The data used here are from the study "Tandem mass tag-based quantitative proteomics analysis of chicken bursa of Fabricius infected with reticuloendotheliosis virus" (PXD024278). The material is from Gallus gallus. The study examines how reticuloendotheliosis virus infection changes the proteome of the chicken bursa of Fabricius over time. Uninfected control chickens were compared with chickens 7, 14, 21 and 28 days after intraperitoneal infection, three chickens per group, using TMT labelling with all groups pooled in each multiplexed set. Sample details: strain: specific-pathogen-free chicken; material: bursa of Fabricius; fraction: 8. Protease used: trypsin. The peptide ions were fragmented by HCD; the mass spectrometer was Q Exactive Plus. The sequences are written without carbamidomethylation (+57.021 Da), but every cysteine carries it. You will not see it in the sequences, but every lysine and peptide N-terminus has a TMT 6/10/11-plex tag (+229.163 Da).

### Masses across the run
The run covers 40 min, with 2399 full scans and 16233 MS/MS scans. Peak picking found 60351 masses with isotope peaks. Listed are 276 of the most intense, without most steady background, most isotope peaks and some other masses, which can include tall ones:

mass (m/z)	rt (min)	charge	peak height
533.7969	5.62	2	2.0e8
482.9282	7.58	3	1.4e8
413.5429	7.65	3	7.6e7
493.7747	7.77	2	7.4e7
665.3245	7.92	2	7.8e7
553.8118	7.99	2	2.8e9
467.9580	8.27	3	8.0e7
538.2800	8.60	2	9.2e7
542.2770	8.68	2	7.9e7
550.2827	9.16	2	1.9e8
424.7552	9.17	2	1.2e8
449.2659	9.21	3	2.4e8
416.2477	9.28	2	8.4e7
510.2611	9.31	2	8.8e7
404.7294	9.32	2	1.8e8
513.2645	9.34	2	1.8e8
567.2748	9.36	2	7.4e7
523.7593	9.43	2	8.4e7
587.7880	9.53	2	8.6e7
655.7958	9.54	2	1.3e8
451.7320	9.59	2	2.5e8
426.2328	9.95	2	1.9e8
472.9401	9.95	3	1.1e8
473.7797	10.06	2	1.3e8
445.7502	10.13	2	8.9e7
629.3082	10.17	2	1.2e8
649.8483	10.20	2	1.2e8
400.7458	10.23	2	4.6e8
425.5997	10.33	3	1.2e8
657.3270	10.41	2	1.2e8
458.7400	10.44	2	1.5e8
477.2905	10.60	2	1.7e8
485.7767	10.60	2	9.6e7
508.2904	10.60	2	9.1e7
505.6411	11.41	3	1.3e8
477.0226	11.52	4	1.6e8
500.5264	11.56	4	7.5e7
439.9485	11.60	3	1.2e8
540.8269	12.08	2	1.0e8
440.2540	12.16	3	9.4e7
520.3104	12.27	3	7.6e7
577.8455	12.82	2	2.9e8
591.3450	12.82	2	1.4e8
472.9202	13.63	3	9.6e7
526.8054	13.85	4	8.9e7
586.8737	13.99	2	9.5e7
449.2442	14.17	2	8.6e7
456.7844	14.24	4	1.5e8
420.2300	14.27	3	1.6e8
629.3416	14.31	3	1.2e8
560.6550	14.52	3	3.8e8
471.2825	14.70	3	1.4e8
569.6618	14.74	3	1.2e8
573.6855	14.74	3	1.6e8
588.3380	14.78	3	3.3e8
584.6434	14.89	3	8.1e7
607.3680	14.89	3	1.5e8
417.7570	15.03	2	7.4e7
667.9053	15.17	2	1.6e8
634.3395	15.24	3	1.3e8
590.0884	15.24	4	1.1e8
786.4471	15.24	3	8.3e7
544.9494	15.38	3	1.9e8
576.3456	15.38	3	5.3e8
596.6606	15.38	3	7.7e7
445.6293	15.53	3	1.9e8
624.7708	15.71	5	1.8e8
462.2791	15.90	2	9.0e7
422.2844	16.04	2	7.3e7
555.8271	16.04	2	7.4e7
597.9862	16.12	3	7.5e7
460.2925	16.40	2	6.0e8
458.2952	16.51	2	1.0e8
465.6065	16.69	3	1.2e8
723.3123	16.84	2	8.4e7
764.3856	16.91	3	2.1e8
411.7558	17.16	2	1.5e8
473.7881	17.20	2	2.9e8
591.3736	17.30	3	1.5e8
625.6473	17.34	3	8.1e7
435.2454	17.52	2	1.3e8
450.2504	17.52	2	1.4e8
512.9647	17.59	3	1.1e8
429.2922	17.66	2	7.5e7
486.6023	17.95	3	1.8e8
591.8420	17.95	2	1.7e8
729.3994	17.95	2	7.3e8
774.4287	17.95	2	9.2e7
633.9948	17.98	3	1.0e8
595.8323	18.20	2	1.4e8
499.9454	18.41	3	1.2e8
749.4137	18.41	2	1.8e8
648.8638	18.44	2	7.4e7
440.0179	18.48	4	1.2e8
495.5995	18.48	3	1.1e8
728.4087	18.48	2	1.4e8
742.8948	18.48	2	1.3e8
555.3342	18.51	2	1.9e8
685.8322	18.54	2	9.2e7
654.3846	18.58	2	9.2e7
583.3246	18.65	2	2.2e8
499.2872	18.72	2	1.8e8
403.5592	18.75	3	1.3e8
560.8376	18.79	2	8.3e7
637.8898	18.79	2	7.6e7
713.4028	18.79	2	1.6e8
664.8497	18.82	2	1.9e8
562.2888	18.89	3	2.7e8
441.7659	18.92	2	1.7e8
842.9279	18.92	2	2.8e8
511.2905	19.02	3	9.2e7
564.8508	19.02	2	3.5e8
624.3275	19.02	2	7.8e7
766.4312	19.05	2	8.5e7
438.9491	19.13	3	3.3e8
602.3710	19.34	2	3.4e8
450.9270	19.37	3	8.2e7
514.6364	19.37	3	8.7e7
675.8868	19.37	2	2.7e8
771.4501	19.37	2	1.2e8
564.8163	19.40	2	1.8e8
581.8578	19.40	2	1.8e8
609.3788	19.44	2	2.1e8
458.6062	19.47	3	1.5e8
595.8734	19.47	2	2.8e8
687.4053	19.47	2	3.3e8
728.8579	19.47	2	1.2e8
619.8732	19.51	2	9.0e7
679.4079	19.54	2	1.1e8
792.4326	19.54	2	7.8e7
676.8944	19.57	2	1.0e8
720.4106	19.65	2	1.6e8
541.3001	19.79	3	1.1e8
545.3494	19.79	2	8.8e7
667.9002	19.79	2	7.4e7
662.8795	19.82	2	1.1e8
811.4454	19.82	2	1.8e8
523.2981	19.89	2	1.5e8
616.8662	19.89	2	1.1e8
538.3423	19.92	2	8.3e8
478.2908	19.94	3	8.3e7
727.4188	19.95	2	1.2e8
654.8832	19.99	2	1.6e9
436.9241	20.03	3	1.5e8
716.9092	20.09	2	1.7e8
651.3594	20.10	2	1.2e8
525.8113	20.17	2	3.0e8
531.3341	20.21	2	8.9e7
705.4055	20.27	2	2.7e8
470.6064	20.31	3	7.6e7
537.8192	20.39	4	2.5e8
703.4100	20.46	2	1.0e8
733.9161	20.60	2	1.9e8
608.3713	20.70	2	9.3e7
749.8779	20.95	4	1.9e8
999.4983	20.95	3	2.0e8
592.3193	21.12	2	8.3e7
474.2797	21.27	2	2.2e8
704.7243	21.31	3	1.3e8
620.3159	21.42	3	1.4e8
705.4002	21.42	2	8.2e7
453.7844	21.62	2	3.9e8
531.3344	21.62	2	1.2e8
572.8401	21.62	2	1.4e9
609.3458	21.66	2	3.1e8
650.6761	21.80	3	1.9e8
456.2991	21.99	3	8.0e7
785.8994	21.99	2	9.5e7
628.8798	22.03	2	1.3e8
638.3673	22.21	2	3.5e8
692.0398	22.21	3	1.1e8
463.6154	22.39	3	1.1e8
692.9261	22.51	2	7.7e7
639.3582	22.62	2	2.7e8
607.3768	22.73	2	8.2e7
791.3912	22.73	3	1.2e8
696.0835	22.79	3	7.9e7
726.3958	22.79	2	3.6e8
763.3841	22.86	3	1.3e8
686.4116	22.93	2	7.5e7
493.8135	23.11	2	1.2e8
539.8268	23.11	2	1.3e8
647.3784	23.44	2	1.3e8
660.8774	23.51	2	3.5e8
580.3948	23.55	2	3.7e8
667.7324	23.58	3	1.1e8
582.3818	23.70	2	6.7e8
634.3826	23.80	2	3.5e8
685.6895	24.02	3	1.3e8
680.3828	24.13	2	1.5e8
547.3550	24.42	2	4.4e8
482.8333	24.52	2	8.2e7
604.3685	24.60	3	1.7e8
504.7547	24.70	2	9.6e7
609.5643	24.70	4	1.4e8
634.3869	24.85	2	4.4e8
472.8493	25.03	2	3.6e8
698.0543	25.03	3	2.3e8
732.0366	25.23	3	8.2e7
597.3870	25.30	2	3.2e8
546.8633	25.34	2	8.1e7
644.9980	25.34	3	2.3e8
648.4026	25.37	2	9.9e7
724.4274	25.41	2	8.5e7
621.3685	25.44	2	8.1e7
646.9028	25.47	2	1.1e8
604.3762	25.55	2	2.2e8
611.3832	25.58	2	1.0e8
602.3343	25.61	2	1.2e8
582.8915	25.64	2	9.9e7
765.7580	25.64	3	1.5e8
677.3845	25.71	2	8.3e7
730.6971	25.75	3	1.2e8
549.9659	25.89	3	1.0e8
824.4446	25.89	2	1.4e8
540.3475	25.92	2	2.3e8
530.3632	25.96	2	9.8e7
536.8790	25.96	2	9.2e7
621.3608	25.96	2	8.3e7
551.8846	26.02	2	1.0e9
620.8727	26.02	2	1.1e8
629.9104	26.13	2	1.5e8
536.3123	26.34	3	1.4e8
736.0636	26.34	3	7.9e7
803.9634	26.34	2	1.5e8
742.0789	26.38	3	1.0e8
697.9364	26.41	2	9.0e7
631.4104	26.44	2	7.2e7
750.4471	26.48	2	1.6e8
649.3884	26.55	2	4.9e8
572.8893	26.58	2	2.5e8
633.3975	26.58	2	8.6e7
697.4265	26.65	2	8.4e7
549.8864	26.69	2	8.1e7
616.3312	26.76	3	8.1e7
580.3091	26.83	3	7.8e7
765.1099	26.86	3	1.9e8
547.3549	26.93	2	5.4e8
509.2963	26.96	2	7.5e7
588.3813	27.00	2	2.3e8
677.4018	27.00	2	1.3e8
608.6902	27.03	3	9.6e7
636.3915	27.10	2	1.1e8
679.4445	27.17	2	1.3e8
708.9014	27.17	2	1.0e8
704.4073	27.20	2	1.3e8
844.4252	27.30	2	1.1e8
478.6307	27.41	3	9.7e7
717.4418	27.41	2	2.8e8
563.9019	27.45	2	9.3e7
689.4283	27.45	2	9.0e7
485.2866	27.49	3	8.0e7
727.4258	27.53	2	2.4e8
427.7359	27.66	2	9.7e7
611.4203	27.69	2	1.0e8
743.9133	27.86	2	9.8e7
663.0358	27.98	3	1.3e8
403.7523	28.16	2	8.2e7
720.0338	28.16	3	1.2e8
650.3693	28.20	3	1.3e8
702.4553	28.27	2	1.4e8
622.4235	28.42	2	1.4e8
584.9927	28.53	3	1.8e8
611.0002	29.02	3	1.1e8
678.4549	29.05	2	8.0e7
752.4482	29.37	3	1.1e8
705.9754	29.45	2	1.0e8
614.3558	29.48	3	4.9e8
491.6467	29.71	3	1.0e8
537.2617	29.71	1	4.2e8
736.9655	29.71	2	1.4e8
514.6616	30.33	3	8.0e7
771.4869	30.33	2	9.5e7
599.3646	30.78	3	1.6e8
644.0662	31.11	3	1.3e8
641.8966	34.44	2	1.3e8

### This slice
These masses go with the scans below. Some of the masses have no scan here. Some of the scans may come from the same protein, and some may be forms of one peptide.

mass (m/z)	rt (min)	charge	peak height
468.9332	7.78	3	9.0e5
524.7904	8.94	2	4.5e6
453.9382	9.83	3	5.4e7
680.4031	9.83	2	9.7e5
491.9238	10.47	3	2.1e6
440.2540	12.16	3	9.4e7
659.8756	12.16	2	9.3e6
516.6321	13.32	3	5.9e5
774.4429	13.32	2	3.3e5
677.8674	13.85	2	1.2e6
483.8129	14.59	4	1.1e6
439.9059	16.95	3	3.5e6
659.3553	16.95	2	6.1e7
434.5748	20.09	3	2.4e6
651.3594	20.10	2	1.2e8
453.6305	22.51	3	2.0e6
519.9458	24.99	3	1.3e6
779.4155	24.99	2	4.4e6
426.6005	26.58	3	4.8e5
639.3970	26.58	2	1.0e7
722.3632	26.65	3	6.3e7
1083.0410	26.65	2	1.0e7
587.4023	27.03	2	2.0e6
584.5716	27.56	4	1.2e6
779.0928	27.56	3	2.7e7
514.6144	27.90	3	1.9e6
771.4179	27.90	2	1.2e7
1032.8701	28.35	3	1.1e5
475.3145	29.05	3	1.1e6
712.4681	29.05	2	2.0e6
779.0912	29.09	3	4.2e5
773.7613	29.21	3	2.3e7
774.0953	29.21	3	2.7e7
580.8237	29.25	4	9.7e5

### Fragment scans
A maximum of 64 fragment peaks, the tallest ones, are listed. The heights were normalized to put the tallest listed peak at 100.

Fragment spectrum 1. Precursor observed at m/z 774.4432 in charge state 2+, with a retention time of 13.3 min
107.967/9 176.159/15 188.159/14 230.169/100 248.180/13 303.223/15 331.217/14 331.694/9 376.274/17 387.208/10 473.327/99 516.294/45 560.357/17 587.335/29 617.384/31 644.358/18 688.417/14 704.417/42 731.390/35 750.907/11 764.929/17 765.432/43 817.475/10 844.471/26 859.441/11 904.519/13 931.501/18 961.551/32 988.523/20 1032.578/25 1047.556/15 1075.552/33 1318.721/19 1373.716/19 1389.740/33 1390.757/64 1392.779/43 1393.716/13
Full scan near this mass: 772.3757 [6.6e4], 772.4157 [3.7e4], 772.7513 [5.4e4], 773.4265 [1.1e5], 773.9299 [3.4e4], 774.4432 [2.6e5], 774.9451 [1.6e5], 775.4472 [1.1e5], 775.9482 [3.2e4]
Explained peaks:
ion	m/z
y1	376.274
y2	473.327
y3	560.357
y4	617.384
y5	704.417
y7	904.519
y8	961.551
y9	1032.578
b1	331.217
b3	516.294
b4	587.335
b5	644.358
b6	731.390
b7	844.471
b8	931.501
b9	988.523
b10	1075.552
a1	303.223
a10	1047.556
p-H2O²⁺	765.432
intact tag	230.169
Likeliest peptide: TGQAGSLSGSPK, probability 99%

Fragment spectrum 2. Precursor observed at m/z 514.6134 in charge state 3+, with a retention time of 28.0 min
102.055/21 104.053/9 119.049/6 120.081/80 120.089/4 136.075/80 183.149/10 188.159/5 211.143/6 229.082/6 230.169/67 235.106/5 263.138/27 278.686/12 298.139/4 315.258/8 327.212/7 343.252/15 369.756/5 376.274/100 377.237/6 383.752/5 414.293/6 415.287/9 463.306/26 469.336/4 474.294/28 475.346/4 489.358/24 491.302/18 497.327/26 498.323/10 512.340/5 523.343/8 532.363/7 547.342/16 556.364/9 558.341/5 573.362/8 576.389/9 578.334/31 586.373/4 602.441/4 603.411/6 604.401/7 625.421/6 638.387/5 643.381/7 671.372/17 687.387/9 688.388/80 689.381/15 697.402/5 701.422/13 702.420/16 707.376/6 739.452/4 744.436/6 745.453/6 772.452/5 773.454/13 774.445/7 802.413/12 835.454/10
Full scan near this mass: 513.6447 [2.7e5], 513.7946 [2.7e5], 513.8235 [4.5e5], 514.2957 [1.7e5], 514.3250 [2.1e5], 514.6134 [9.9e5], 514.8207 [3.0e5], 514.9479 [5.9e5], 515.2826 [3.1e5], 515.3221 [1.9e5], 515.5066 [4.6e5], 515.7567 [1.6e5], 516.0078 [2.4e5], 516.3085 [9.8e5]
Explained peaks:
ion	m/z
y1	376.274
y2	491.302
y3	578.334
y4	707.376
b1	343.252
b2	474.294
b3	573.362
b4	688.388
b5	835.454
a1	315.258
imm. E	102.055
imm. M	104.053
imm. F	120.081
intact tag	230.169
Likeliest peptide: LMVDFESDK, probability 99%

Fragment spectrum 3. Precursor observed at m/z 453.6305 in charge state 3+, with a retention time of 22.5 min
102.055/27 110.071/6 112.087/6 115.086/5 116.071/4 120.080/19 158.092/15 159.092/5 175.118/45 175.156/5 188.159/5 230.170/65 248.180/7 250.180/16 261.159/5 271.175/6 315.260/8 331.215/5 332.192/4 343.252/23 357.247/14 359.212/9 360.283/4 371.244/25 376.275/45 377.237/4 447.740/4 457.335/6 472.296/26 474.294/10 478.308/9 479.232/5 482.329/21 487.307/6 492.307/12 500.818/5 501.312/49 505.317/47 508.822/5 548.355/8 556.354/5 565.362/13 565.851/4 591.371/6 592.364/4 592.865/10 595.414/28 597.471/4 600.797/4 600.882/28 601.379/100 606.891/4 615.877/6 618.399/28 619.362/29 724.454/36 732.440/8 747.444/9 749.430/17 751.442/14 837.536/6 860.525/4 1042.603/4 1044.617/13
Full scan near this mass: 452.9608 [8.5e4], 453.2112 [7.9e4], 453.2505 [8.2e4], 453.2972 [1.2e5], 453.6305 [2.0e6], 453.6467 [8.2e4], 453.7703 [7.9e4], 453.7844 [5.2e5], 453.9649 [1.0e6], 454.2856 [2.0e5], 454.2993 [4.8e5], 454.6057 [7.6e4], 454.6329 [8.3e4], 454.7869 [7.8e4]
Explained peaks:
ion	m/z
y1	376.275
y2	505.317
y3	618.399
y4	747.444
y5	860.525
y6²⁺	508.822
b1	343.252
b2²⁺	250.180
b4²⁺	371.244
b6²⁺	492.307
y2-H2O	487.307
y3-NH3	601.379
b2-NH3	482.329
b3-NH3	595.414
b4-NH3	724.454
b5-NH3	837.536
a1	315.260
imm. E	102.055
imm. R-NH3	112.087
intact tag	230.170
Likeliest peptide: LRIEIEK, probability 45% or IRLELEK, probability 45%

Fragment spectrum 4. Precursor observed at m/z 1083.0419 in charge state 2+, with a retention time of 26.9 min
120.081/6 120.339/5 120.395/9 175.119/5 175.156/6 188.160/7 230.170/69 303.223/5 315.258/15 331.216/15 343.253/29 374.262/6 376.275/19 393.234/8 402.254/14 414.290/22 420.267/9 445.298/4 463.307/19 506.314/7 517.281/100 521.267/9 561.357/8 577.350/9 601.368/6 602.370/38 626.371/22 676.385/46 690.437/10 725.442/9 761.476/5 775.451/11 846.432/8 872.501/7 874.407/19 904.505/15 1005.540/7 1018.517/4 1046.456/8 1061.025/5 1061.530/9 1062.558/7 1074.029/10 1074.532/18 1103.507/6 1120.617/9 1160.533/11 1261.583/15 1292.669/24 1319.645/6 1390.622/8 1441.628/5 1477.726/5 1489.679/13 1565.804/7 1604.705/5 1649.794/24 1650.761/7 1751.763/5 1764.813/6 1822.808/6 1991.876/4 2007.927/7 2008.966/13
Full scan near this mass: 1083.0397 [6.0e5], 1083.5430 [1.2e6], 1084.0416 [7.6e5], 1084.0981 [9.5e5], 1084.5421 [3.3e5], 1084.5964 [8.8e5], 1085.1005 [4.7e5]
Explained peaks:
ion	m/z
y1	175.119
y5	521.267
y8	846.432
y10	1103.507
y11	1160.533
y12	1261.583
y13	1390.622
y14	1489.679
y15	1604.705
y16	1751.763
y17	1822.808
b1	343.253
b2	414.290
b3	561.357
b4	676.385
b5	775.451
b6	904.505
b7	1005.540
b8	1062.558
b10	1319.645
a1	315.258
p-H2O²⁺	1074.029
p-NH3²⁺	1074.532
imm. F	120.081
intact tag	230.170
Likeliest peptide: LAFDVETGPCPVETSGTR, probability 99%

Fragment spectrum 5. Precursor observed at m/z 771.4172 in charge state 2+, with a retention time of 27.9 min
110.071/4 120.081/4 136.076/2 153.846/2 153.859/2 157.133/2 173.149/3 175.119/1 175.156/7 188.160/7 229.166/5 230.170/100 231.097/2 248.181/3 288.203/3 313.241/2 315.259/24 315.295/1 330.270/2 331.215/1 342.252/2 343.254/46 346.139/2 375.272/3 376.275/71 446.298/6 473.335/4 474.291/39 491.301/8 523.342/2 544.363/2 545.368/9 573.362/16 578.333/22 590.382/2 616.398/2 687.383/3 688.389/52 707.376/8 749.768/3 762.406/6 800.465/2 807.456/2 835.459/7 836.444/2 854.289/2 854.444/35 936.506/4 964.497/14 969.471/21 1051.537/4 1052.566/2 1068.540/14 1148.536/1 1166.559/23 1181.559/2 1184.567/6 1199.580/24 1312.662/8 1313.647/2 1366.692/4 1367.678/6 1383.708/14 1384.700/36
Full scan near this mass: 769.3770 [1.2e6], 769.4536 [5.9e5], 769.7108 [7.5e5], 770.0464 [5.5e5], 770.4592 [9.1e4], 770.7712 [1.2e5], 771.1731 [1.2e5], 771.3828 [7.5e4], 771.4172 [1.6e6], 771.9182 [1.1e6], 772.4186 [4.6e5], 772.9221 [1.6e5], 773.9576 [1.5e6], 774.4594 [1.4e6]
The same neutral mass as scan 2, at another charge and at about the same time. Recurring here: scan 2's b2, b3, b4, b5, y1, y2, y3 and y4.
Explained peaks:
ion	m/z
y1	376.275
y2	491.301
y3	578.333
y4	707.376
y5	854.444
y6	969.471
y7	1068.540
y8	1199.580
b1	343.254
b2	474.291
b3	573.362
b4	688.389
b5	835.459
b6	964.497
b7	1051.537
b8	1166.559
y8-H2O	1181.559
a1	315.259
a2	446.298
a3	545.368
a6	936.506
p-H2O²⁺	762.406
imm. F	120.081
intact tag	230.170
Likeliest peptide: LMVDFESDK, probability 99%

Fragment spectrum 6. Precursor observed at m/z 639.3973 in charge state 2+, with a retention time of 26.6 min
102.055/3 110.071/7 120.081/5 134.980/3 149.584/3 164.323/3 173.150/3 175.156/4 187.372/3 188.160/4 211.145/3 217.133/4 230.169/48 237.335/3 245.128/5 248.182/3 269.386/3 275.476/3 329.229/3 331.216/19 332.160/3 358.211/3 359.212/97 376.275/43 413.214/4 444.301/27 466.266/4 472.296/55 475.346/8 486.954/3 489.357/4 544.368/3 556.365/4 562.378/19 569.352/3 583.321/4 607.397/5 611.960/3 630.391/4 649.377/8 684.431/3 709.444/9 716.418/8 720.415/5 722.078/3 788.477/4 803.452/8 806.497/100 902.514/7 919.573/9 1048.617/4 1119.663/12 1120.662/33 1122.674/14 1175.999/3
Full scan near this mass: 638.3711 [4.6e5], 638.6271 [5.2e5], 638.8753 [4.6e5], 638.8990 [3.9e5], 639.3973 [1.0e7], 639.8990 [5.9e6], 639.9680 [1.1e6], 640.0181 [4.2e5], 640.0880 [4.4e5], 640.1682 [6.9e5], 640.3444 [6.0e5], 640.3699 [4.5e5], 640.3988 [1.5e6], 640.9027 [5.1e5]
Explained peaks:
ion	m/z
y1	376.275
y2	475.346
y3	562.378
y4	709.444
y5	806.497
y6	919.573
b1	359.212
b2	472.296
b3	569.352
b4	716.418
b5	803.452
b6	902.514
y3-H2O	544.368
y5-H2O	788.477
a1	331.216
a2	444.301
p-H2O²⁺	630.391
int IP	211.145
int PF-CO	217.133
int PF	245.128
int PFS	332.160
int IPF	358.211
imm. E	102.055
imm. F	120.081
intact tag	230.169
Likeliest peptide: EIPFSVK, probability 99%

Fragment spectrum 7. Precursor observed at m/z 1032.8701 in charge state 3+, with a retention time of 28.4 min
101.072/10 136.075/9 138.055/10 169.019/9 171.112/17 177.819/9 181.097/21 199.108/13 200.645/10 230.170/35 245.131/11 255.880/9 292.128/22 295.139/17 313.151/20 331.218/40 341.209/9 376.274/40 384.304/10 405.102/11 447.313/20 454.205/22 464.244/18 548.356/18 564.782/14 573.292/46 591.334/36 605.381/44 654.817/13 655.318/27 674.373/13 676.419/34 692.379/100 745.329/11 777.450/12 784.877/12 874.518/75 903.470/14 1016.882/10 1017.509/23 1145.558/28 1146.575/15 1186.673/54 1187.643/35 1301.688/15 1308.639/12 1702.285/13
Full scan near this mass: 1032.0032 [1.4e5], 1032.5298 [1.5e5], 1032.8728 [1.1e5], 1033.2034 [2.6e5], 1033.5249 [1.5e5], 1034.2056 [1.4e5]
Explained peaks:
ion	m/z
y1	376.274
y2	447.313
y3	548.356
y4	605.381
y5	676.419
y7	874.518
y10	1186.673
y11	1301.688
b1	331.218
b3	591.334
b4	692.379
b6	903.470
b7	1017.509
b9	1308.639
b4-H2O	674.373
int TP-CO	171.112
int TP-H2O	181.097
int TP	199.108
int ML	245.131
int QY	292.128
int TPN-H2O	295.139
int TPN	313.151
int PNNQ	454.205
int PNNQYQ	745.329
imm. Q	101.072
imm. Y	136.075
intact tag	230.170
Likeliest peptide: TPYTPNNQYQMLLDPTNPTAGTAK via the M+2 peak, probability 99%

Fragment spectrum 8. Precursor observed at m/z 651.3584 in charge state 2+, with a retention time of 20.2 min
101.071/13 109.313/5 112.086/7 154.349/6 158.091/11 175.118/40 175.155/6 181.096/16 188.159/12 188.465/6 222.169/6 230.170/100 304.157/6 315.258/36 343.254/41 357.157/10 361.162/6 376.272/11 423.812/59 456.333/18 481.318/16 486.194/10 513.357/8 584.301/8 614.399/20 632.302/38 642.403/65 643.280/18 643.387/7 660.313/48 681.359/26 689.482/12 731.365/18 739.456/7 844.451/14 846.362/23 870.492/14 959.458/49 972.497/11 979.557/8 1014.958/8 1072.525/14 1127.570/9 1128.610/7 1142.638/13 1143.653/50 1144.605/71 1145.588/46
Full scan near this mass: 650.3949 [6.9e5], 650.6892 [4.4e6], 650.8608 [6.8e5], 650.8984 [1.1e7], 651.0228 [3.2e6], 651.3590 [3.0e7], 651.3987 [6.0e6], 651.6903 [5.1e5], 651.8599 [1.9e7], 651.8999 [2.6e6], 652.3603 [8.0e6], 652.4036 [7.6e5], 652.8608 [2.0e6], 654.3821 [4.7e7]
Explained peaks:
ion	m/z
y1	175.118
y2	304.157
y5	660.313
y7	846.362
y8	959.458
b1	343.254
b2	456.333
b3	513.357
b4	642.403
b5	739.456
b6	870.492
y1-NH3	158.091
y5-NH3	643.280
a1	315.258
int PMQ	357.157
imm. Q	101.071
imm. R-NH3	112.086
intact tag	230.170
Likeliest peptide: ILGEPMQER, probability 99%

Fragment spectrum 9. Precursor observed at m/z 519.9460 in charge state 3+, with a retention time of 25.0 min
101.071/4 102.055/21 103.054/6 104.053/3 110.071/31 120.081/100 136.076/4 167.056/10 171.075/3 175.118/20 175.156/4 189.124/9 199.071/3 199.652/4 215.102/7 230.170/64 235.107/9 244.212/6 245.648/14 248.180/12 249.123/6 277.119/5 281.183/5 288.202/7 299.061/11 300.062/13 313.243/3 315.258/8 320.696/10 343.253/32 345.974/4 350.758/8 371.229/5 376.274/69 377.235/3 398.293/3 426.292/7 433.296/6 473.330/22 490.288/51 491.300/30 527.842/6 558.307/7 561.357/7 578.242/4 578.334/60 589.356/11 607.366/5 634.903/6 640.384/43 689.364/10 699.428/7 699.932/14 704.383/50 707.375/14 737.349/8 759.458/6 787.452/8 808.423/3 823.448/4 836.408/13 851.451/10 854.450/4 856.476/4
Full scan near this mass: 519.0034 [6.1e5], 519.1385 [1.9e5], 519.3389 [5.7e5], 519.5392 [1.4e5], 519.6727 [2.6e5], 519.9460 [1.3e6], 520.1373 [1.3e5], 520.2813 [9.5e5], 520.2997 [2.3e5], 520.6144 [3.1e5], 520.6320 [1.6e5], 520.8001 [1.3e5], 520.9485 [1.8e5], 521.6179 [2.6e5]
Relative to scan 5, this peptide measures about 16.00 Da heavier. Recurring here: that scan's b1, y1, y2, y3, y4 and y5. Moved by the same mass: that scan's b2 to 490.288, b3 to 589.356, b4 to 704.383, b5 to 851.451.
Explained peaks:
ion	m/z
y1	376.274
y2	491.300
y3	578.334
y4	707.375
y5	854.450
b1	343.253
b2	490.288
b3	589.356
b4	704.383
b5	851.451
y4-H2O	689.364
b2-CH4SO	426.292
b4-CH4SO	640.384
b5-CH4SO	787.452
a1	315.258
a3	561.357
int VD	215.102
int FE-CO	249.123
int FE	277.119
imm. E	102.055
imm. M	104.053
imm. F	120.081
intact tag	230.170
Likeliest peptide: LM[Oxidation]VDFESDK, probability 99%

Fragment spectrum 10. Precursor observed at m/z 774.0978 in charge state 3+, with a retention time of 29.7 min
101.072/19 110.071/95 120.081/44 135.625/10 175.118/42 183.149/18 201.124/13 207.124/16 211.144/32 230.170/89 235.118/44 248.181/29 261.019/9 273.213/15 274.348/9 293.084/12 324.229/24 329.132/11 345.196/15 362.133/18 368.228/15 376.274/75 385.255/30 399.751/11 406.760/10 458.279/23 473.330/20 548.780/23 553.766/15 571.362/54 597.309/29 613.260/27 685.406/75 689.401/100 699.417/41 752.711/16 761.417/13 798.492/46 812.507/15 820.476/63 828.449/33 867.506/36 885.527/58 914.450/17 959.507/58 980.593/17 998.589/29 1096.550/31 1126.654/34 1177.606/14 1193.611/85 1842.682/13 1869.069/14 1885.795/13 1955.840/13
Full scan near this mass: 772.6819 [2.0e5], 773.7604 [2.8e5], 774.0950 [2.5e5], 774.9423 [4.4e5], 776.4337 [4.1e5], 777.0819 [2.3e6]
Explained peaks:
ion	m/z
y1	175.118
y3	385.255
y6	699.417
y7	828.449
y8	959.507
y9	1096.550
y9²⁺	548.780
y10	1193.611
y10²⁺	597.309
b1	345.196
b2	458.279
b3	571.362
b4	685.406
b5	798.492
b6	885.527
b7	998.589
b8	1126.654
y3-NH3	368.228
b6-H2O	867.506
b7-H2O	980.593
int PL-CO	183.149
int LS	201.124
int PH-CO	207.124
int PL	211.144
int PH	235.118
imm. Q	101.072
imm. H	110.071
intact tag	230.170
Likeliest peptide: DLLNLSLQPHMEQSVPLR via the M+1 peak, probability 98%

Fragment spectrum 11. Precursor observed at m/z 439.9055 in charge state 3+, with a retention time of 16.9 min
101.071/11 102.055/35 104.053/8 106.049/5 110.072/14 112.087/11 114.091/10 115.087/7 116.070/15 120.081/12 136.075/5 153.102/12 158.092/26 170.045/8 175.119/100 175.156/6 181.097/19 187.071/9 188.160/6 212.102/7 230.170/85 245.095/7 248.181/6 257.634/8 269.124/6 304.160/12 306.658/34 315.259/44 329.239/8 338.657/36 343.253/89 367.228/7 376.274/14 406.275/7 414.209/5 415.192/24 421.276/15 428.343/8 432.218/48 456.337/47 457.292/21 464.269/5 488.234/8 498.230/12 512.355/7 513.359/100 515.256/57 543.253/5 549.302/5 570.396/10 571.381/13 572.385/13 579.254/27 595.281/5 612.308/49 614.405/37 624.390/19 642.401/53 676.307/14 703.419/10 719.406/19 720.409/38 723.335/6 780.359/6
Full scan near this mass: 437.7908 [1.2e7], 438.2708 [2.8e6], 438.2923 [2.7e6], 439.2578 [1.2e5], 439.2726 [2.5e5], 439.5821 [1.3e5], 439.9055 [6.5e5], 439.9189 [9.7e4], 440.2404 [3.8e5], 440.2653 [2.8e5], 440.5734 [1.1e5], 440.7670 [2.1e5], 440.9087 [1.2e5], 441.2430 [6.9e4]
Against scan 8, the neutral mass is about 15.99 Da heavier. Shared peaks include scan 8's b1, b2, b3, b4, y1 and y2. Moved by the same mass: that scan's y5 to 676.307.
Explained peaks:
ion	m/z
y1	175.119
y2	304.160
y3	432.218
y4	579.254
y5	676.307
y5²⁺	338.657
y6³⁺	269.124
y8²⁺	488.234
b1	343.253
b2	456.337
b3	513.359
b4	642.401
y1-NH3	158.092
y3-H2O	414.209
y3-NH3	415.192
y4-CH4SO	515.256
y5-CH4SO	612.308
y5-CH4SO²⁺	306.658
b4-H2O	624.390
a1	315.259
a2	428.343
a4	614.405
int GE	187.071
int PM[Oxidation]	245.095
imm. Q	101.071
imm. E	102.055
imm. M	104.053
imm. R-NH3	112.087
intact tag	230.170
Likeliest peptide: ILGEPM[Oxidation]QER, probability 99%

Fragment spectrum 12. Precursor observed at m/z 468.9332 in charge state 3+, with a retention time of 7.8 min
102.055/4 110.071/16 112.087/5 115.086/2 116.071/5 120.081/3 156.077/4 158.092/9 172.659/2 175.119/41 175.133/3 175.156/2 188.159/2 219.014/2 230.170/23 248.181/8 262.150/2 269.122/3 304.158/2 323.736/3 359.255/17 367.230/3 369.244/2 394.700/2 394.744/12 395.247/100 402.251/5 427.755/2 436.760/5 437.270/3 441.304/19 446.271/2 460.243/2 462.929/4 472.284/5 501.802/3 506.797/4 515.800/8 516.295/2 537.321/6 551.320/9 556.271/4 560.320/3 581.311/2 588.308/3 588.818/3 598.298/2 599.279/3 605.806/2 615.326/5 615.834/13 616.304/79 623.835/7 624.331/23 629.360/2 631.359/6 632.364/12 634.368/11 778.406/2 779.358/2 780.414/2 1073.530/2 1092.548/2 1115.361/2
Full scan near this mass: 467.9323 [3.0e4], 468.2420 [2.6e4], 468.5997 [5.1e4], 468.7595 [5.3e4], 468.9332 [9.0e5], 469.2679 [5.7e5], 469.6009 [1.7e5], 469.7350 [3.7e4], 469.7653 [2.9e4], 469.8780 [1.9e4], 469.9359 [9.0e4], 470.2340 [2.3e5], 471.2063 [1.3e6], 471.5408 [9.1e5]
Explained peaks:
ion	m/z
y1	175.119
y2	304.158
y6	616.304
b3²⁺	395.247
b5²⁺	472.284
b6²⁺	515.800
b7²⁺	551.320
b8²⁺	615.834
y1-NH3	158.092
y6-H2O	598.298
y6-NH3	599.279
b6-H2O²⁺	506.797
p-H2O³⁺	462.929
imm. E	102.055
imm. R-NH3	112.087
intact tag	230.170
Likeliest peptide: SKDPGSAER, probability 95%

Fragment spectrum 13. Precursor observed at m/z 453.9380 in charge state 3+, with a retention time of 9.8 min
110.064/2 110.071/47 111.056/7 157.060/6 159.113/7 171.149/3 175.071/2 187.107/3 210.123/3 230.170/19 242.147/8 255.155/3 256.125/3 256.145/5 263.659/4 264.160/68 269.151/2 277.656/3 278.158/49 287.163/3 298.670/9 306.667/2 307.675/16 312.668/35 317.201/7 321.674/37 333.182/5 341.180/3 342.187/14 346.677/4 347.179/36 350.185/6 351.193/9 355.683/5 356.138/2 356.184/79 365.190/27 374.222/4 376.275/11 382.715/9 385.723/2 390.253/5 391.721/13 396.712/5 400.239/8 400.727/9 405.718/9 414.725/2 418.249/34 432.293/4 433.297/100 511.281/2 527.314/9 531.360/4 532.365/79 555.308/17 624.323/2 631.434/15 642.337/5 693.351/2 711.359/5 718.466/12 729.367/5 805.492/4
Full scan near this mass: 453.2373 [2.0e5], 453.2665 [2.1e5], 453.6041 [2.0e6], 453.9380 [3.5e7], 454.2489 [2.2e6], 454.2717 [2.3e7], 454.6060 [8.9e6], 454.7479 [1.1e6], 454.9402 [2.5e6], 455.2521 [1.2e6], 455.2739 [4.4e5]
Explained peaks:
ion	m/z
y1	376.275
y2	433.297
y3	532.365
y4	631.434
y5	718.466
y6	805.492
b1	317.201
b2	418.249
b3	555.308
b3²⁺	278.158
b4	642.337
b4²⁺	321.674
b5	729.367
b5²⁺	365.190
b6²⁺	414.725
b2-H2O	400.239
b3-H2O²⁺	269.151
b4-H2O	624.323
b4-H2O²⁺	312.668
b5-H2O	711.359
b5-H2O²⁺	356.184
b6-H2O²⁺	405.718
a2	390.253
a3	527.314
int SS-H2O	157.060
int SV-CO	159.113
int SS	175.071
int SV	187.107
imm. H	110.071
intact tag	230.170
Likeliest peptide: STHSSVVGK, probability 99%

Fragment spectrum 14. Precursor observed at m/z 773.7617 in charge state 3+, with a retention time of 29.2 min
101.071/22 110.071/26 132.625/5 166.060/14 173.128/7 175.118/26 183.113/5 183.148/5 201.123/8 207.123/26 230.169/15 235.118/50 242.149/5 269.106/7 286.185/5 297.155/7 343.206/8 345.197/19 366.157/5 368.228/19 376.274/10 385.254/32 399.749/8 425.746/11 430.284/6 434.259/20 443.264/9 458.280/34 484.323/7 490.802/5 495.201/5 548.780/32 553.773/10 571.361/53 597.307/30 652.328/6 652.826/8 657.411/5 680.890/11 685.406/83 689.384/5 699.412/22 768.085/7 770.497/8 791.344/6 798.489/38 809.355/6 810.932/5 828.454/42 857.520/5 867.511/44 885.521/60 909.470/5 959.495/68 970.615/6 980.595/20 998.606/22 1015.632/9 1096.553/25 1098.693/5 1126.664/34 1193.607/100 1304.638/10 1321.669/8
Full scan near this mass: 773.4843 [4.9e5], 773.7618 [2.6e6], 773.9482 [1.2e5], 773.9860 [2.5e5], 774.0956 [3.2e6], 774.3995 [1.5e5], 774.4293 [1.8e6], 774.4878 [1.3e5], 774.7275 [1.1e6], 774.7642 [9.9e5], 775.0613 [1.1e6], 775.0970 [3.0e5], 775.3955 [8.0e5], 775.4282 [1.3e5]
Explained peaks:
ion	m/z
y1	175.118
y3	385.254
y4	484.323
y6	699.412
y7	828.454
y8	959.495
y9	1096.553
y9²⁺	548.780
y10	1193.607
y10²⁺	597.307
y11	1321.669
b1	345.197
b2	458.280
b3	571.361
b4	685.406
b5	798.489
b6	885.521
b7	998.606
b8	1126.664
b10²⁺	680.890
b12²⁺	810.932
y3-NH3	368.228
y11-NH3	1304.638
y11-H2O²⁺	652.328
y11-NH3²⁺	652.826
b6-H2O	867.511
b7-H2O	980.595
b14-H2O²⁺	909.470
a2	430.284
a4	657.411
a5	770.497
a7	970.615
p-NH3³⁺	768.085
int LS-CO	173.128
int LS-H2O	183.113
int LS	201.123
int PH-CO	207.123
int PH	235.118
int LQ	242.149
int HM	269.106
int PHM	366.157
int PHME	495.201
imm. Q	101.071
imm. H	110.071
intact tag	230.169
Likeliest peptide: DLLNLSLQPHMEQSVPLR, probability 98%

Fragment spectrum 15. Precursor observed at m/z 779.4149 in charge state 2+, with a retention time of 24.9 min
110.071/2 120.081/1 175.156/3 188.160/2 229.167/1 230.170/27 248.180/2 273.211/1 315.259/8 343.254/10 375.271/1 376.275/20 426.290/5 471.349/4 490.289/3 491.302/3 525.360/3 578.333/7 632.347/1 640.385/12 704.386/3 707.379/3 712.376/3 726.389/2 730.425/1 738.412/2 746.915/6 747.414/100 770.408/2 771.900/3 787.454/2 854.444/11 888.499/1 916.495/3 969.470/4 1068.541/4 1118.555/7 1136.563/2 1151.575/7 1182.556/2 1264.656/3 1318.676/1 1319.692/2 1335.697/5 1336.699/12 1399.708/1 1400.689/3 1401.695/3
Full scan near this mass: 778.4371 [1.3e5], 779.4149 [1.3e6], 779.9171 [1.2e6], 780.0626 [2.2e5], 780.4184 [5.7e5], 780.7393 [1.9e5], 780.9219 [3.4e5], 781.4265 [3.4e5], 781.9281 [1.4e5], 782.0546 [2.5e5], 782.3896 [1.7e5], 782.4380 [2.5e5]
The same neutral mass as scan 9, in a different charge state and at about the same time. Recurring here: scan 9's b1, b2, b4, y1, y2, y3, y4 and y5.
Explained peaks:
ion	m/z
y1	376.275
y2	491.302
y3	578.333
y4	707.379
y5	854.444
y6	969.470
y7	1068.541
b1	343.254
b2	490.289
b4	704.386
b8	1182.556
y8-CH4SO	1151.575
b2-CH4SO	426.290
b3-CH4SO	525.360
b4-CH4SO	640.385
b5-CH4SO	787.454
b6-CH4SO	916.495
b8-CH4SO	1118.555
a1	315.259
p-CH4SO²⁺	747.414
p-H2O²⁺	770.408
imm. F	120.081
intact tag	230.170
Likeliest peptide: LM[Oxidation]VDFESDK, probability 99%

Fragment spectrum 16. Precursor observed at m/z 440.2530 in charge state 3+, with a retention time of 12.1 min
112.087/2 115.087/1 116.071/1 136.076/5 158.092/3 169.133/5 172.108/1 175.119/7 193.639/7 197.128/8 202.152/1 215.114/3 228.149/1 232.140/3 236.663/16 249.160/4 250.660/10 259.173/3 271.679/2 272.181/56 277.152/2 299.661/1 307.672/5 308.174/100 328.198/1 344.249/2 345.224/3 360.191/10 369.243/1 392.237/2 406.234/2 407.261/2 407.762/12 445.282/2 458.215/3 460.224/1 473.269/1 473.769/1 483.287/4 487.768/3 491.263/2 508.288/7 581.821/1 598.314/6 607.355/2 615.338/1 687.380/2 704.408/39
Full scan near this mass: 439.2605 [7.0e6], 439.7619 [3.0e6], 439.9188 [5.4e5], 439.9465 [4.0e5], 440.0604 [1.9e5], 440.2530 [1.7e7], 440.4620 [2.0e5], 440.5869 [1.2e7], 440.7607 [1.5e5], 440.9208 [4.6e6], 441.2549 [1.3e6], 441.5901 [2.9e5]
Explained peaks:
ion	m/z
y1	175.119
y2	232.140
y3	345.224
y4	508.288
y5	607.355
y6	704.408
b1²⁺	193.639
b2²⁺	250.660
b3	615.338
b3²⁺	308.174
b5²⁺	406.234
b6²⁺	487.768
y1-NH3	158.092
y2-NH3	215.114
y3-NH3	328.198
y4-NH3	491.263
y6-NH3	687.380
b2-NH3	483.287
b3-NH3	598.314
b3-NH3²⁺	299.661
int PV-CO	169.133
int PV	197.128
int YI-CO	249.160
int YI	277.152
int PVY	360.191
imm. R-NH3	112.087
imm. Y	136.076
Likeliest peptide: RNDPVYIGR, probability 99%

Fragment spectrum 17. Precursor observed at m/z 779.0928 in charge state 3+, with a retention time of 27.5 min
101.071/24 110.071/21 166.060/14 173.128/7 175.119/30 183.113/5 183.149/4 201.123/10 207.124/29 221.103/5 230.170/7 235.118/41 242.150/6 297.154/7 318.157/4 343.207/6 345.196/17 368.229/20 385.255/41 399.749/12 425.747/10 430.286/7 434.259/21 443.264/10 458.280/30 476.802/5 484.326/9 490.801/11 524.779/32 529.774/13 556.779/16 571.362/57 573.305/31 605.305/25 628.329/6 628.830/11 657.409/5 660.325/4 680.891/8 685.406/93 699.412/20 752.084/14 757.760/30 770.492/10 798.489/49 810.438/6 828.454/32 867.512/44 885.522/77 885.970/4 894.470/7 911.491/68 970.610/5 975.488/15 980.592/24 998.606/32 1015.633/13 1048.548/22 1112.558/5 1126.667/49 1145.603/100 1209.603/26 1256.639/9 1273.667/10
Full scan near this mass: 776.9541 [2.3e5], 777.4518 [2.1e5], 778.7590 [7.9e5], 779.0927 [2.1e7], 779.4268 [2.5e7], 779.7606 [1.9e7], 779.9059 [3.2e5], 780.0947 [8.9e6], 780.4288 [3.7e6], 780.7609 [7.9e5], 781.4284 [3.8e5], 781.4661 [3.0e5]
Compared with scan 14, this peptide measures about 15.99 Da heavier. Shared peaks include that scan's b7, b8, b10²⁺, y1, y3, y4, y6 and y7. Moved by the same mass, divided by the ion's charge: scan 14's y8 to 975.488, y9 to 1112.558, y9²⁺ to 556.779, y10 to 1209.603, y10²⁺ to 605.305.
Explained peaks:
ion	m/z
y1	175.119
y3	385.255
y4	484.326
y6	699.412
y7	828.454
y8	975.488
y9	1112.558
y9²⁺	556.779
y10	1209.603
y10²⁺	605.305
b1	345.196
b2	458.280
b3	571.362
b4	685.406
b5	798.489
b6	885.522
b7	998.606
b8	1126.667
b10²⁺	680.891
y3-NH3	368.229
y7-H2O	810.438
y8-CH4SO	911.491
y9-CH4SO	1048.548
y9-CH4SO²⁺	524.779
y10-CH4SO	1145.603
y10-CH4SO²⁺	573.305
y11-CH4SO	1273.667
y11-H2O²⁺	660.325
b6-H2O	867.512
b7-H2O	980.592
a2	430.286
a4	657.409
a5	770.492
a7	970.610
p-CH4SO³⁺	757.760
int LS-CO	173.128
int LS-H2O	183.113
int LS	201.123
int PH-CO	207.124
int PH	235.118
int LQ	242.150
imm. Q	101.071
imm. H	110.071
intact tag	230.170
Likeliest peptide: DLLNLSLQPHM[Oxidation]EQSVPLR, probability 99%

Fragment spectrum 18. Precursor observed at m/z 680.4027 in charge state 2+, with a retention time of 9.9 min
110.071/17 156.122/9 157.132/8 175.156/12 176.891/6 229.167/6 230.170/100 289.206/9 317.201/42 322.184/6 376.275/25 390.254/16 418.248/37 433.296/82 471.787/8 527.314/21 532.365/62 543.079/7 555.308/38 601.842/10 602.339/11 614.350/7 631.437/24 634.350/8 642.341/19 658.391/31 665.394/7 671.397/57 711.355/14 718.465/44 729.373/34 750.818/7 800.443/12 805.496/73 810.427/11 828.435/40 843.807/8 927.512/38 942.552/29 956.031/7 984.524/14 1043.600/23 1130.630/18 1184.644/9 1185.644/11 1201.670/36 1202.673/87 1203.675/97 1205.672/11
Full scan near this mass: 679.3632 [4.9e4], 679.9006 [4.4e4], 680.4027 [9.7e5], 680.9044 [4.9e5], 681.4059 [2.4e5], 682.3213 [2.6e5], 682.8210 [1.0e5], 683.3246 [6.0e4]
The same neutral mass as scan 13, at another charge and at about the same time. Recurring here: scan 13's b4, b5, y1, y2, y3, y4, y5 and y6.
Explained peaks:
ion	m/z
y1	376.275
y2	433.296
y3	532.365
y4	631.437
y5	718.465
y6	805.496
y7	942.552
y7²⁺	471.787
y8	1043.600
b1	317.201
b2	418.248
b3	555.308
b4	642.341
b5	729.373
b6	828.435
b7	927.512
b8	984.524
b5-H2O	711.355
b6-H2O	810.427
a1	289.206
a2	390.254
a3	527.314
a6	800.443
p-H2O²⁺	671.397
imm. H	110.071
intact tag	230.170
Likeliest peptide: STHSSVVGK, probability 99%

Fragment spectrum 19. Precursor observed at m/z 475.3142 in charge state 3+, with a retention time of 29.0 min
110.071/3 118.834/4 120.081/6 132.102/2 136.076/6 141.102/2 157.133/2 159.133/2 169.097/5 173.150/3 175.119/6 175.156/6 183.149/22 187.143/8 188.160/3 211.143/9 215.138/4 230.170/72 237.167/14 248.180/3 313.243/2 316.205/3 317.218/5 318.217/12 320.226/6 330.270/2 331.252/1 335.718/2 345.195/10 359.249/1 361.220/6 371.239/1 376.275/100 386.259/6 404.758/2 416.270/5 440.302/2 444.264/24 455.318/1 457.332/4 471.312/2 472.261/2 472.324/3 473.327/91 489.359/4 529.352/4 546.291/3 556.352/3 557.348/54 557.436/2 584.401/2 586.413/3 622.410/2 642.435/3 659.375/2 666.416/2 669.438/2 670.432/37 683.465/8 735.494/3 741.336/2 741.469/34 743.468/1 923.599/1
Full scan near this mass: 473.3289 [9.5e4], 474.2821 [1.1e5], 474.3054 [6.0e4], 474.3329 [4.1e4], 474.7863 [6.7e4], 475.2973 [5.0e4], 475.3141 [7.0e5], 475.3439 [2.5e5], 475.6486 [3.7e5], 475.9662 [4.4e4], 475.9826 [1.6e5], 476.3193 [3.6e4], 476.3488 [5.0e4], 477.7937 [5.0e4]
Explained peaks:
ion	m/z
y1	376.275
y2	473.327
y2²⁺	237.167
y3	586.413
y4	683.465
b1	345.195
b2	444.264
b3	557.348
b4	670.432
b5	741.469
y1-NH3	359.249
y2-H2O	455.318
a2	416.270
a3	529.352
a4	642.435
int AP-CO	141.102
int AP	169.097
int PL-CO	183.149
int PL	211.143
intact tag	230.170
Likeliest peptide: N[Deamidated]VIIAPLPK, probability 99%

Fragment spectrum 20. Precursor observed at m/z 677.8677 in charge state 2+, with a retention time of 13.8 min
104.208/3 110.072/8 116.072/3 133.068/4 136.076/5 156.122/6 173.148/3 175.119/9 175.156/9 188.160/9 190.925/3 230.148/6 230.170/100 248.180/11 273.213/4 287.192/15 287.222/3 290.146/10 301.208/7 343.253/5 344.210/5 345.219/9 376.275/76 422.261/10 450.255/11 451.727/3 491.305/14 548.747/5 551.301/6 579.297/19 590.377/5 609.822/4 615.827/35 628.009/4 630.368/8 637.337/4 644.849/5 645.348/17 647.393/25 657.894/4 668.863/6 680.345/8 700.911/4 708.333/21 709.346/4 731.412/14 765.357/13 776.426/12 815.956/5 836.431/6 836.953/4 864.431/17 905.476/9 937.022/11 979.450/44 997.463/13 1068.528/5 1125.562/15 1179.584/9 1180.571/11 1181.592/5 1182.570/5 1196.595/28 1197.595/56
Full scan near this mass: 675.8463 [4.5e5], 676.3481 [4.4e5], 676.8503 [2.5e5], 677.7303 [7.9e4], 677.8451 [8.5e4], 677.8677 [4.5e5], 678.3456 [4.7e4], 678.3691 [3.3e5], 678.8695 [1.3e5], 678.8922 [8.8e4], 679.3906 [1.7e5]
Explained peaks:
ion	m/z
y1	376.275
y2	491.305
y3	590.377
y4	647.393
y5	776.426
y6	905.476
y7	1068.528
b1	287.192
b2	450.255
b3	579.297
b4	708.333
b5	765.357
b6	864.431
b7	979.450
y4-NH3	630.368
a2	422.261
a3	551.301
a4	680.345
a6	836.431
p-H2O²⁺	668.863
imm. Y	136.076
intact tag	230.170
Likeliest peptide: GYEEGVDK, probability 99%

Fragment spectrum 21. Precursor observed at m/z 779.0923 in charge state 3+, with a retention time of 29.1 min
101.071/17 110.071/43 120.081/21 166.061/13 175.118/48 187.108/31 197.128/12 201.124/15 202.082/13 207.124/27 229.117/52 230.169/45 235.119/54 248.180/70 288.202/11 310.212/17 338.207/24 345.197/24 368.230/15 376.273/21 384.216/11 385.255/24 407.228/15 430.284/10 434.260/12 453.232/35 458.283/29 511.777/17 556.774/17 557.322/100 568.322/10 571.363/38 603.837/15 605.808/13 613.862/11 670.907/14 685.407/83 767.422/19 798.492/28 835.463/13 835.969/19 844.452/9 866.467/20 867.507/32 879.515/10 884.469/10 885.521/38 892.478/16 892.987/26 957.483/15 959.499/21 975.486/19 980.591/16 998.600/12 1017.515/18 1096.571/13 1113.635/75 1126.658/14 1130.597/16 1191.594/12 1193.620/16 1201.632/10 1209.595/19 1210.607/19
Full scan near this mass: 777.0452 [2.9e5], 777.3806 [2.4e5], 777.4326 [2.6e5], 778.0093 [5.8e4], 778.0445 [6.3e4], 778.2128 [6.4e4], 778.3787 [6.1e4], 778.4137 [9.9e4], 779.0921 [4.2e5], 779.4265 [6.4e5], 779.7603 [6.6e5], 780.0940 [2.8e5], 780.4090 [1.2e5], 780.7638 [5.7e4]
Same precursor as scan 17, but 2 min later. The peaks in common include scan 17's b6, b7, b8, y1, y3, y8, y9²⁺ and y10.
Explained peaks:
ion	m/z
y1	175.118
y2	288.202
y3	385.255
y8	975.486
y9²⁺	556.774
y10	1209.595
b1	345.197
b2	458.283
b3	571.363
b4	685.407
b5	798.492
b6	885.521
b7	998.600
b8	1126.658
y3-NH3	368.230
y8-H2O	957.483
y10-H2O	1191.594
b6-H2O	867.507
b7-H2O	980.591
a2	430.284
int VPL	310.212
imm. Q	101.071
imm. H	110.071
intact tag	230.169
y10 M+1	1210.607
Likeliest peptide: DLLNLSLQPHM[Oxidation]EQSVPLR, probability 98%

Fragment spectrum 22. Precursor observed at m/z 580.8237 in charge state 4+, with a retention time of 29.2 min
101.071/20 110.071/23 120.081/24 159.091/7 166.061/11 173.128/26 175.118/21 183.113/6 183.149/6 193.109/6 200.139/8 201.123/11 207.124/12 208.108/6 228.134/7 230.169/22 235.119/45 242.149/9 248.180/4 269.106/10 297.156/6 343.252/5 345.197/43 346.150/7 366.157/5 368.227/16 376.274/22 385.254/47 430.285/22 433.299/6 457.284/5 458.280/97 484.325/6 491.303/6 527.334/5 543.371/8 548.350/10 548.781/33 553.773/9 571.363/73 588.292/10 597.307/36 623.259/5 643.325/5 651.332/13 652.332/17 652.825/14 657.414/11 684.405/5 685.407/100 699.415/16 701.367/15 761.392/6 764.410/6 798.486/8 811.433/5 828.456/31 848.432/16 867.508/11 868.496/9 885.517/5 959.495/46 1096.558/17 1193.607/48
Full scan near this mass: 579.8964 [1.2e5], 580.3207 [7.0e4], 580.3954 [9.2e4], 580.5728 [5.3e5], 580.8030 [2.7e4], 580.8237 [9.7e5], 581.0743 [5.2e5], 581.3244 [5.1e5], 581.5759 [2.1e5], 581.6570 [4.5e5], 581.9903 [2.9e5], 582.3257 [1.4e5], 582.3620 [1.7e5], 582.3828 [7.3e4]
Explained peaks:
ion	m/z
y1	175.118
y3	385.254
y4	484.325
y6	699.415
y7	828.456
y8	959.495
y9	1096.558
y9²⁺	548.781
y10	1193.607
y10²⁺	597.307
y13²⁺	761.392
b1	345.197
b2	458.280
b3	571.363
b4	685.407
b5	798.486
b6	885.517
y3-NH3	368.227
y7-NH3	811.433
y11-H2O²⁺	652.332
y11-NH3²⁺	652.825
b6-H2O	867.508
b6-NH3	868.496
a2	430.285
a3	543.371
a4	657.414
int LS-CO	173.128
int LS-H2O	183.113
int LN-CO	200.139
int LS	201.123
int PH-CO	207.124
int LN	228.134
int PH	235.119
int LQ	242.149
int HM	269.106
int PHM	366.157
int PHMEQ	623.259
imm. Q	101.071
imm. H	110.071
intact tag	230.169
Likeliest peptide: DLLNLSLQPHMEQSVPLR via the M+1 peak, probability 99%

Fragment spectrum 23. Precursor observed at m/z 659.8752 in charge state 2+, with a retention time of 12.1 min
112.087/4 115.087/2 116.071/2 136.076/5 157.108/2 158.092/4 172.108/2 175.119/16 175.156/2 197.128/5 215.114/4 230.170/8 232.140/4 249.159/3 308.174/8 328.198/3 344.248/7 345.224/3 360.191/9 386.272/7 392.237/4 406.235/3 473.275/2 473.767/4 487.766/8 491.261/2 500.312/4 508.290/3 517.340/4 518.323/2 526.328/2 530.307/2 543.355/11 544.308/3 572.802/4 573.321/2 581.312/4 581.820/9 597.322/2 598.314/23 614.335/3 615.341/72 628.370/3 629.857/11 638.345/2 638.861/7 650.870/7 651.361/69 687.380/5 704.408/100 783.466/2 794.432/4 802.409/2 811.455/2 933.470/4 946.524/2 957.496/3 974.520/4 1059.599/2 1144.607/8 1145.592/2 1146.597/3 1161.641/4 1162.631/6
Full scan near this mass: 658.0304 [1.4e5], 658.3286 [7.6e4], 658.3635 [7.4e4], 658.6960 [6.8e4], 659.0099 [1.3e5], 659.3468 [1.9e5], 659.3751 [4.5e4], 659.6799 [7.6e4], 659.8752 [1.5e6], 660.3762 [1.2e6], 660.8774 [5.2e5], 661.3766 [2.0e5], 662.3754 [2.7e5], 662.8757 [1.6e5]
Same neutral mass as scan 16, at another charge and at about the same time. Recurring here: that scan's b3, b5²⁺, b6²⁺, y1, y2, y3, y4 and y6.
Explained peaks:
ion	m/z
y1	175.119
y2	232.140
y3	345.224
y4	508.290
y6	704.408
y8	933.470
b1	386.272
b2	500.312
b3	615.341
b5	811.455
b5²⁺	406.235
b6	974.520
b6²⁺	487.766
b7²⁺	544.308
y1-H2O	157.108
y1-NH3	158.092
y2-NH3	215.114
y3-NH3	328.198
y4-NH3	491.261
y6-NH3	687.380
y7-NH3	802.409
b3-NH3	598.314
b5-NH3	794.432
b6-NH3	957.496
a5	783.466
a6	946.524
p-H2O²⁺	650.870
p-NH3²⁺	651.361
int PV	197.128
int PVY	360.191
int PVYI	473.275
imm. R-NH3	112.087
imm. Y	136.076
intact tag	230.170
Likeliest peptide: RNDPVYIGR, probability 99%

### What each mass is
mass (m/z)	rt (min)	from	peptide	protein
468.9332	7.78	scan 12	SKDPGSAER	ZMYND8
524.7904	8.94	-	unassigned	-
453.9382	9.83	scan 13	STHSSVVGK	TGM2
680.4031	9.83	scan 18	STHSSVVGK	TGM2
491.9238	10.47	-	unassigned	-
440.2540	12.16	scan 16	RNDPVYIGR	TGM2
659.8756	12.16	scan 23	RNDPVYIGR	TGM2
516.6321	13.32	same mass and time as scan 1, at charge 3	TGQAGSLSGSPK	ZMYND8
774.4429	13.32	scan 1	TGQAGSLSGSPK	ZMYND8
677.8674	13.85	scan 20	GYEEGVDK	TGM2
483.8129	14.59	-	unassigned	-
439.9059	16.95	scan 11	ILGEPM[Oxidation]QER	TGM2
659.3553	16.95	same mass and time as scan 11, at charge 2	ILGEPM[Oxidation]QER	TGM2
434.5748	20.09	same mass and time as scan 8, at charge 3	ILGEPMQER	TGM2
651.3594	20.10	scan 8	ILGEPMQER	TGM2
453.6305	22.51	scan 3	LRIEIEK (I or L uncertain)	ZMYND8
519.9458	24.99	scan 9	LM[Oxidation]VDFESDK	TGM2
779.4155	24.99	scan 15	LM[Oxidation]VDFESDK	TGM2
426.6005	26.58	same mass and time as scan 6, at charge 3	EIPFSVK	ZMYND8
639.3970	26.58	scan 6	EIPFSVK	ZMYND8
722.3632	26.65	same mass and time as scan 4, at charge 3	LAFDVETGPCPVETSGTR	TGM2
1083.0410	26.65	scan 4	LAFDVETGPCPVETSGTR	TGM2
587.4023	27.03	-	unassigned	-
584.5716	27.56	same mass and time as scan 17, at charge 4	DLLNLSLQPHM[Oxidation]EQSVPLR	TGM2
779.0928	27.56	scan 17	DLLNLSLQPHM[Oxidation]EQSVPLR	TGM2
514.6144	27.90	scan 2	LMVDFESDK	TGM2
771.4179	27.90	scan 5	LMVDFESDK	TGM2
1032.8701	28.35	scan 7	TPYTPNNQYQMLLDPTNPTAGTAK via the M+2 peak	ZMYND8
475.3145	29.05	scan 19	N[Deamidated]VIIAPLPK	TGM2
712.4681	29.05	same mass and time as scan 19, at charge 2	N[Deamidated]VIIAPLPK	TGM2
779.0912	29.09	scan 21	DLLNLSLQPHM[Oxidation]EQSVPLR	TGM2
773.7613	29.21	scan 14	DLLNLSLQPHMEQSVPLR	TGM2
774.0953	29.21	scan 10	DLLNLSLQPHMEQSVPLR via the M+1 peak	TGM2
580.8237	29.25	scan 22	DLLNLSLQPHMEQSVPLR via the M+1 peak	TGM2

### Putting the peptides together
- Scans 1, 3, 6, 7 and 12: 5 peptides of Zinc finger MYND-type containing 8 (ZMYND8, A0A8V1A2C2). These scans cover residues 58-66, 378-384, 418-441, 530-541 and 1008-1014 of its 1167 residues.
- Scans 2, 4, 5, 8, 9, 10, 11, 13, 14, 15, 16, 17, 18, 19, 20, 21, 22 and 23: 8 peptides of Protein-glutamine gamma-glutamyltransferase 2 (TGM2, Q01841). These scans cover residues 49-74, 214-222, 416-424, 528-545, 593-601, 664-672 and 681-689 of its 689 residues.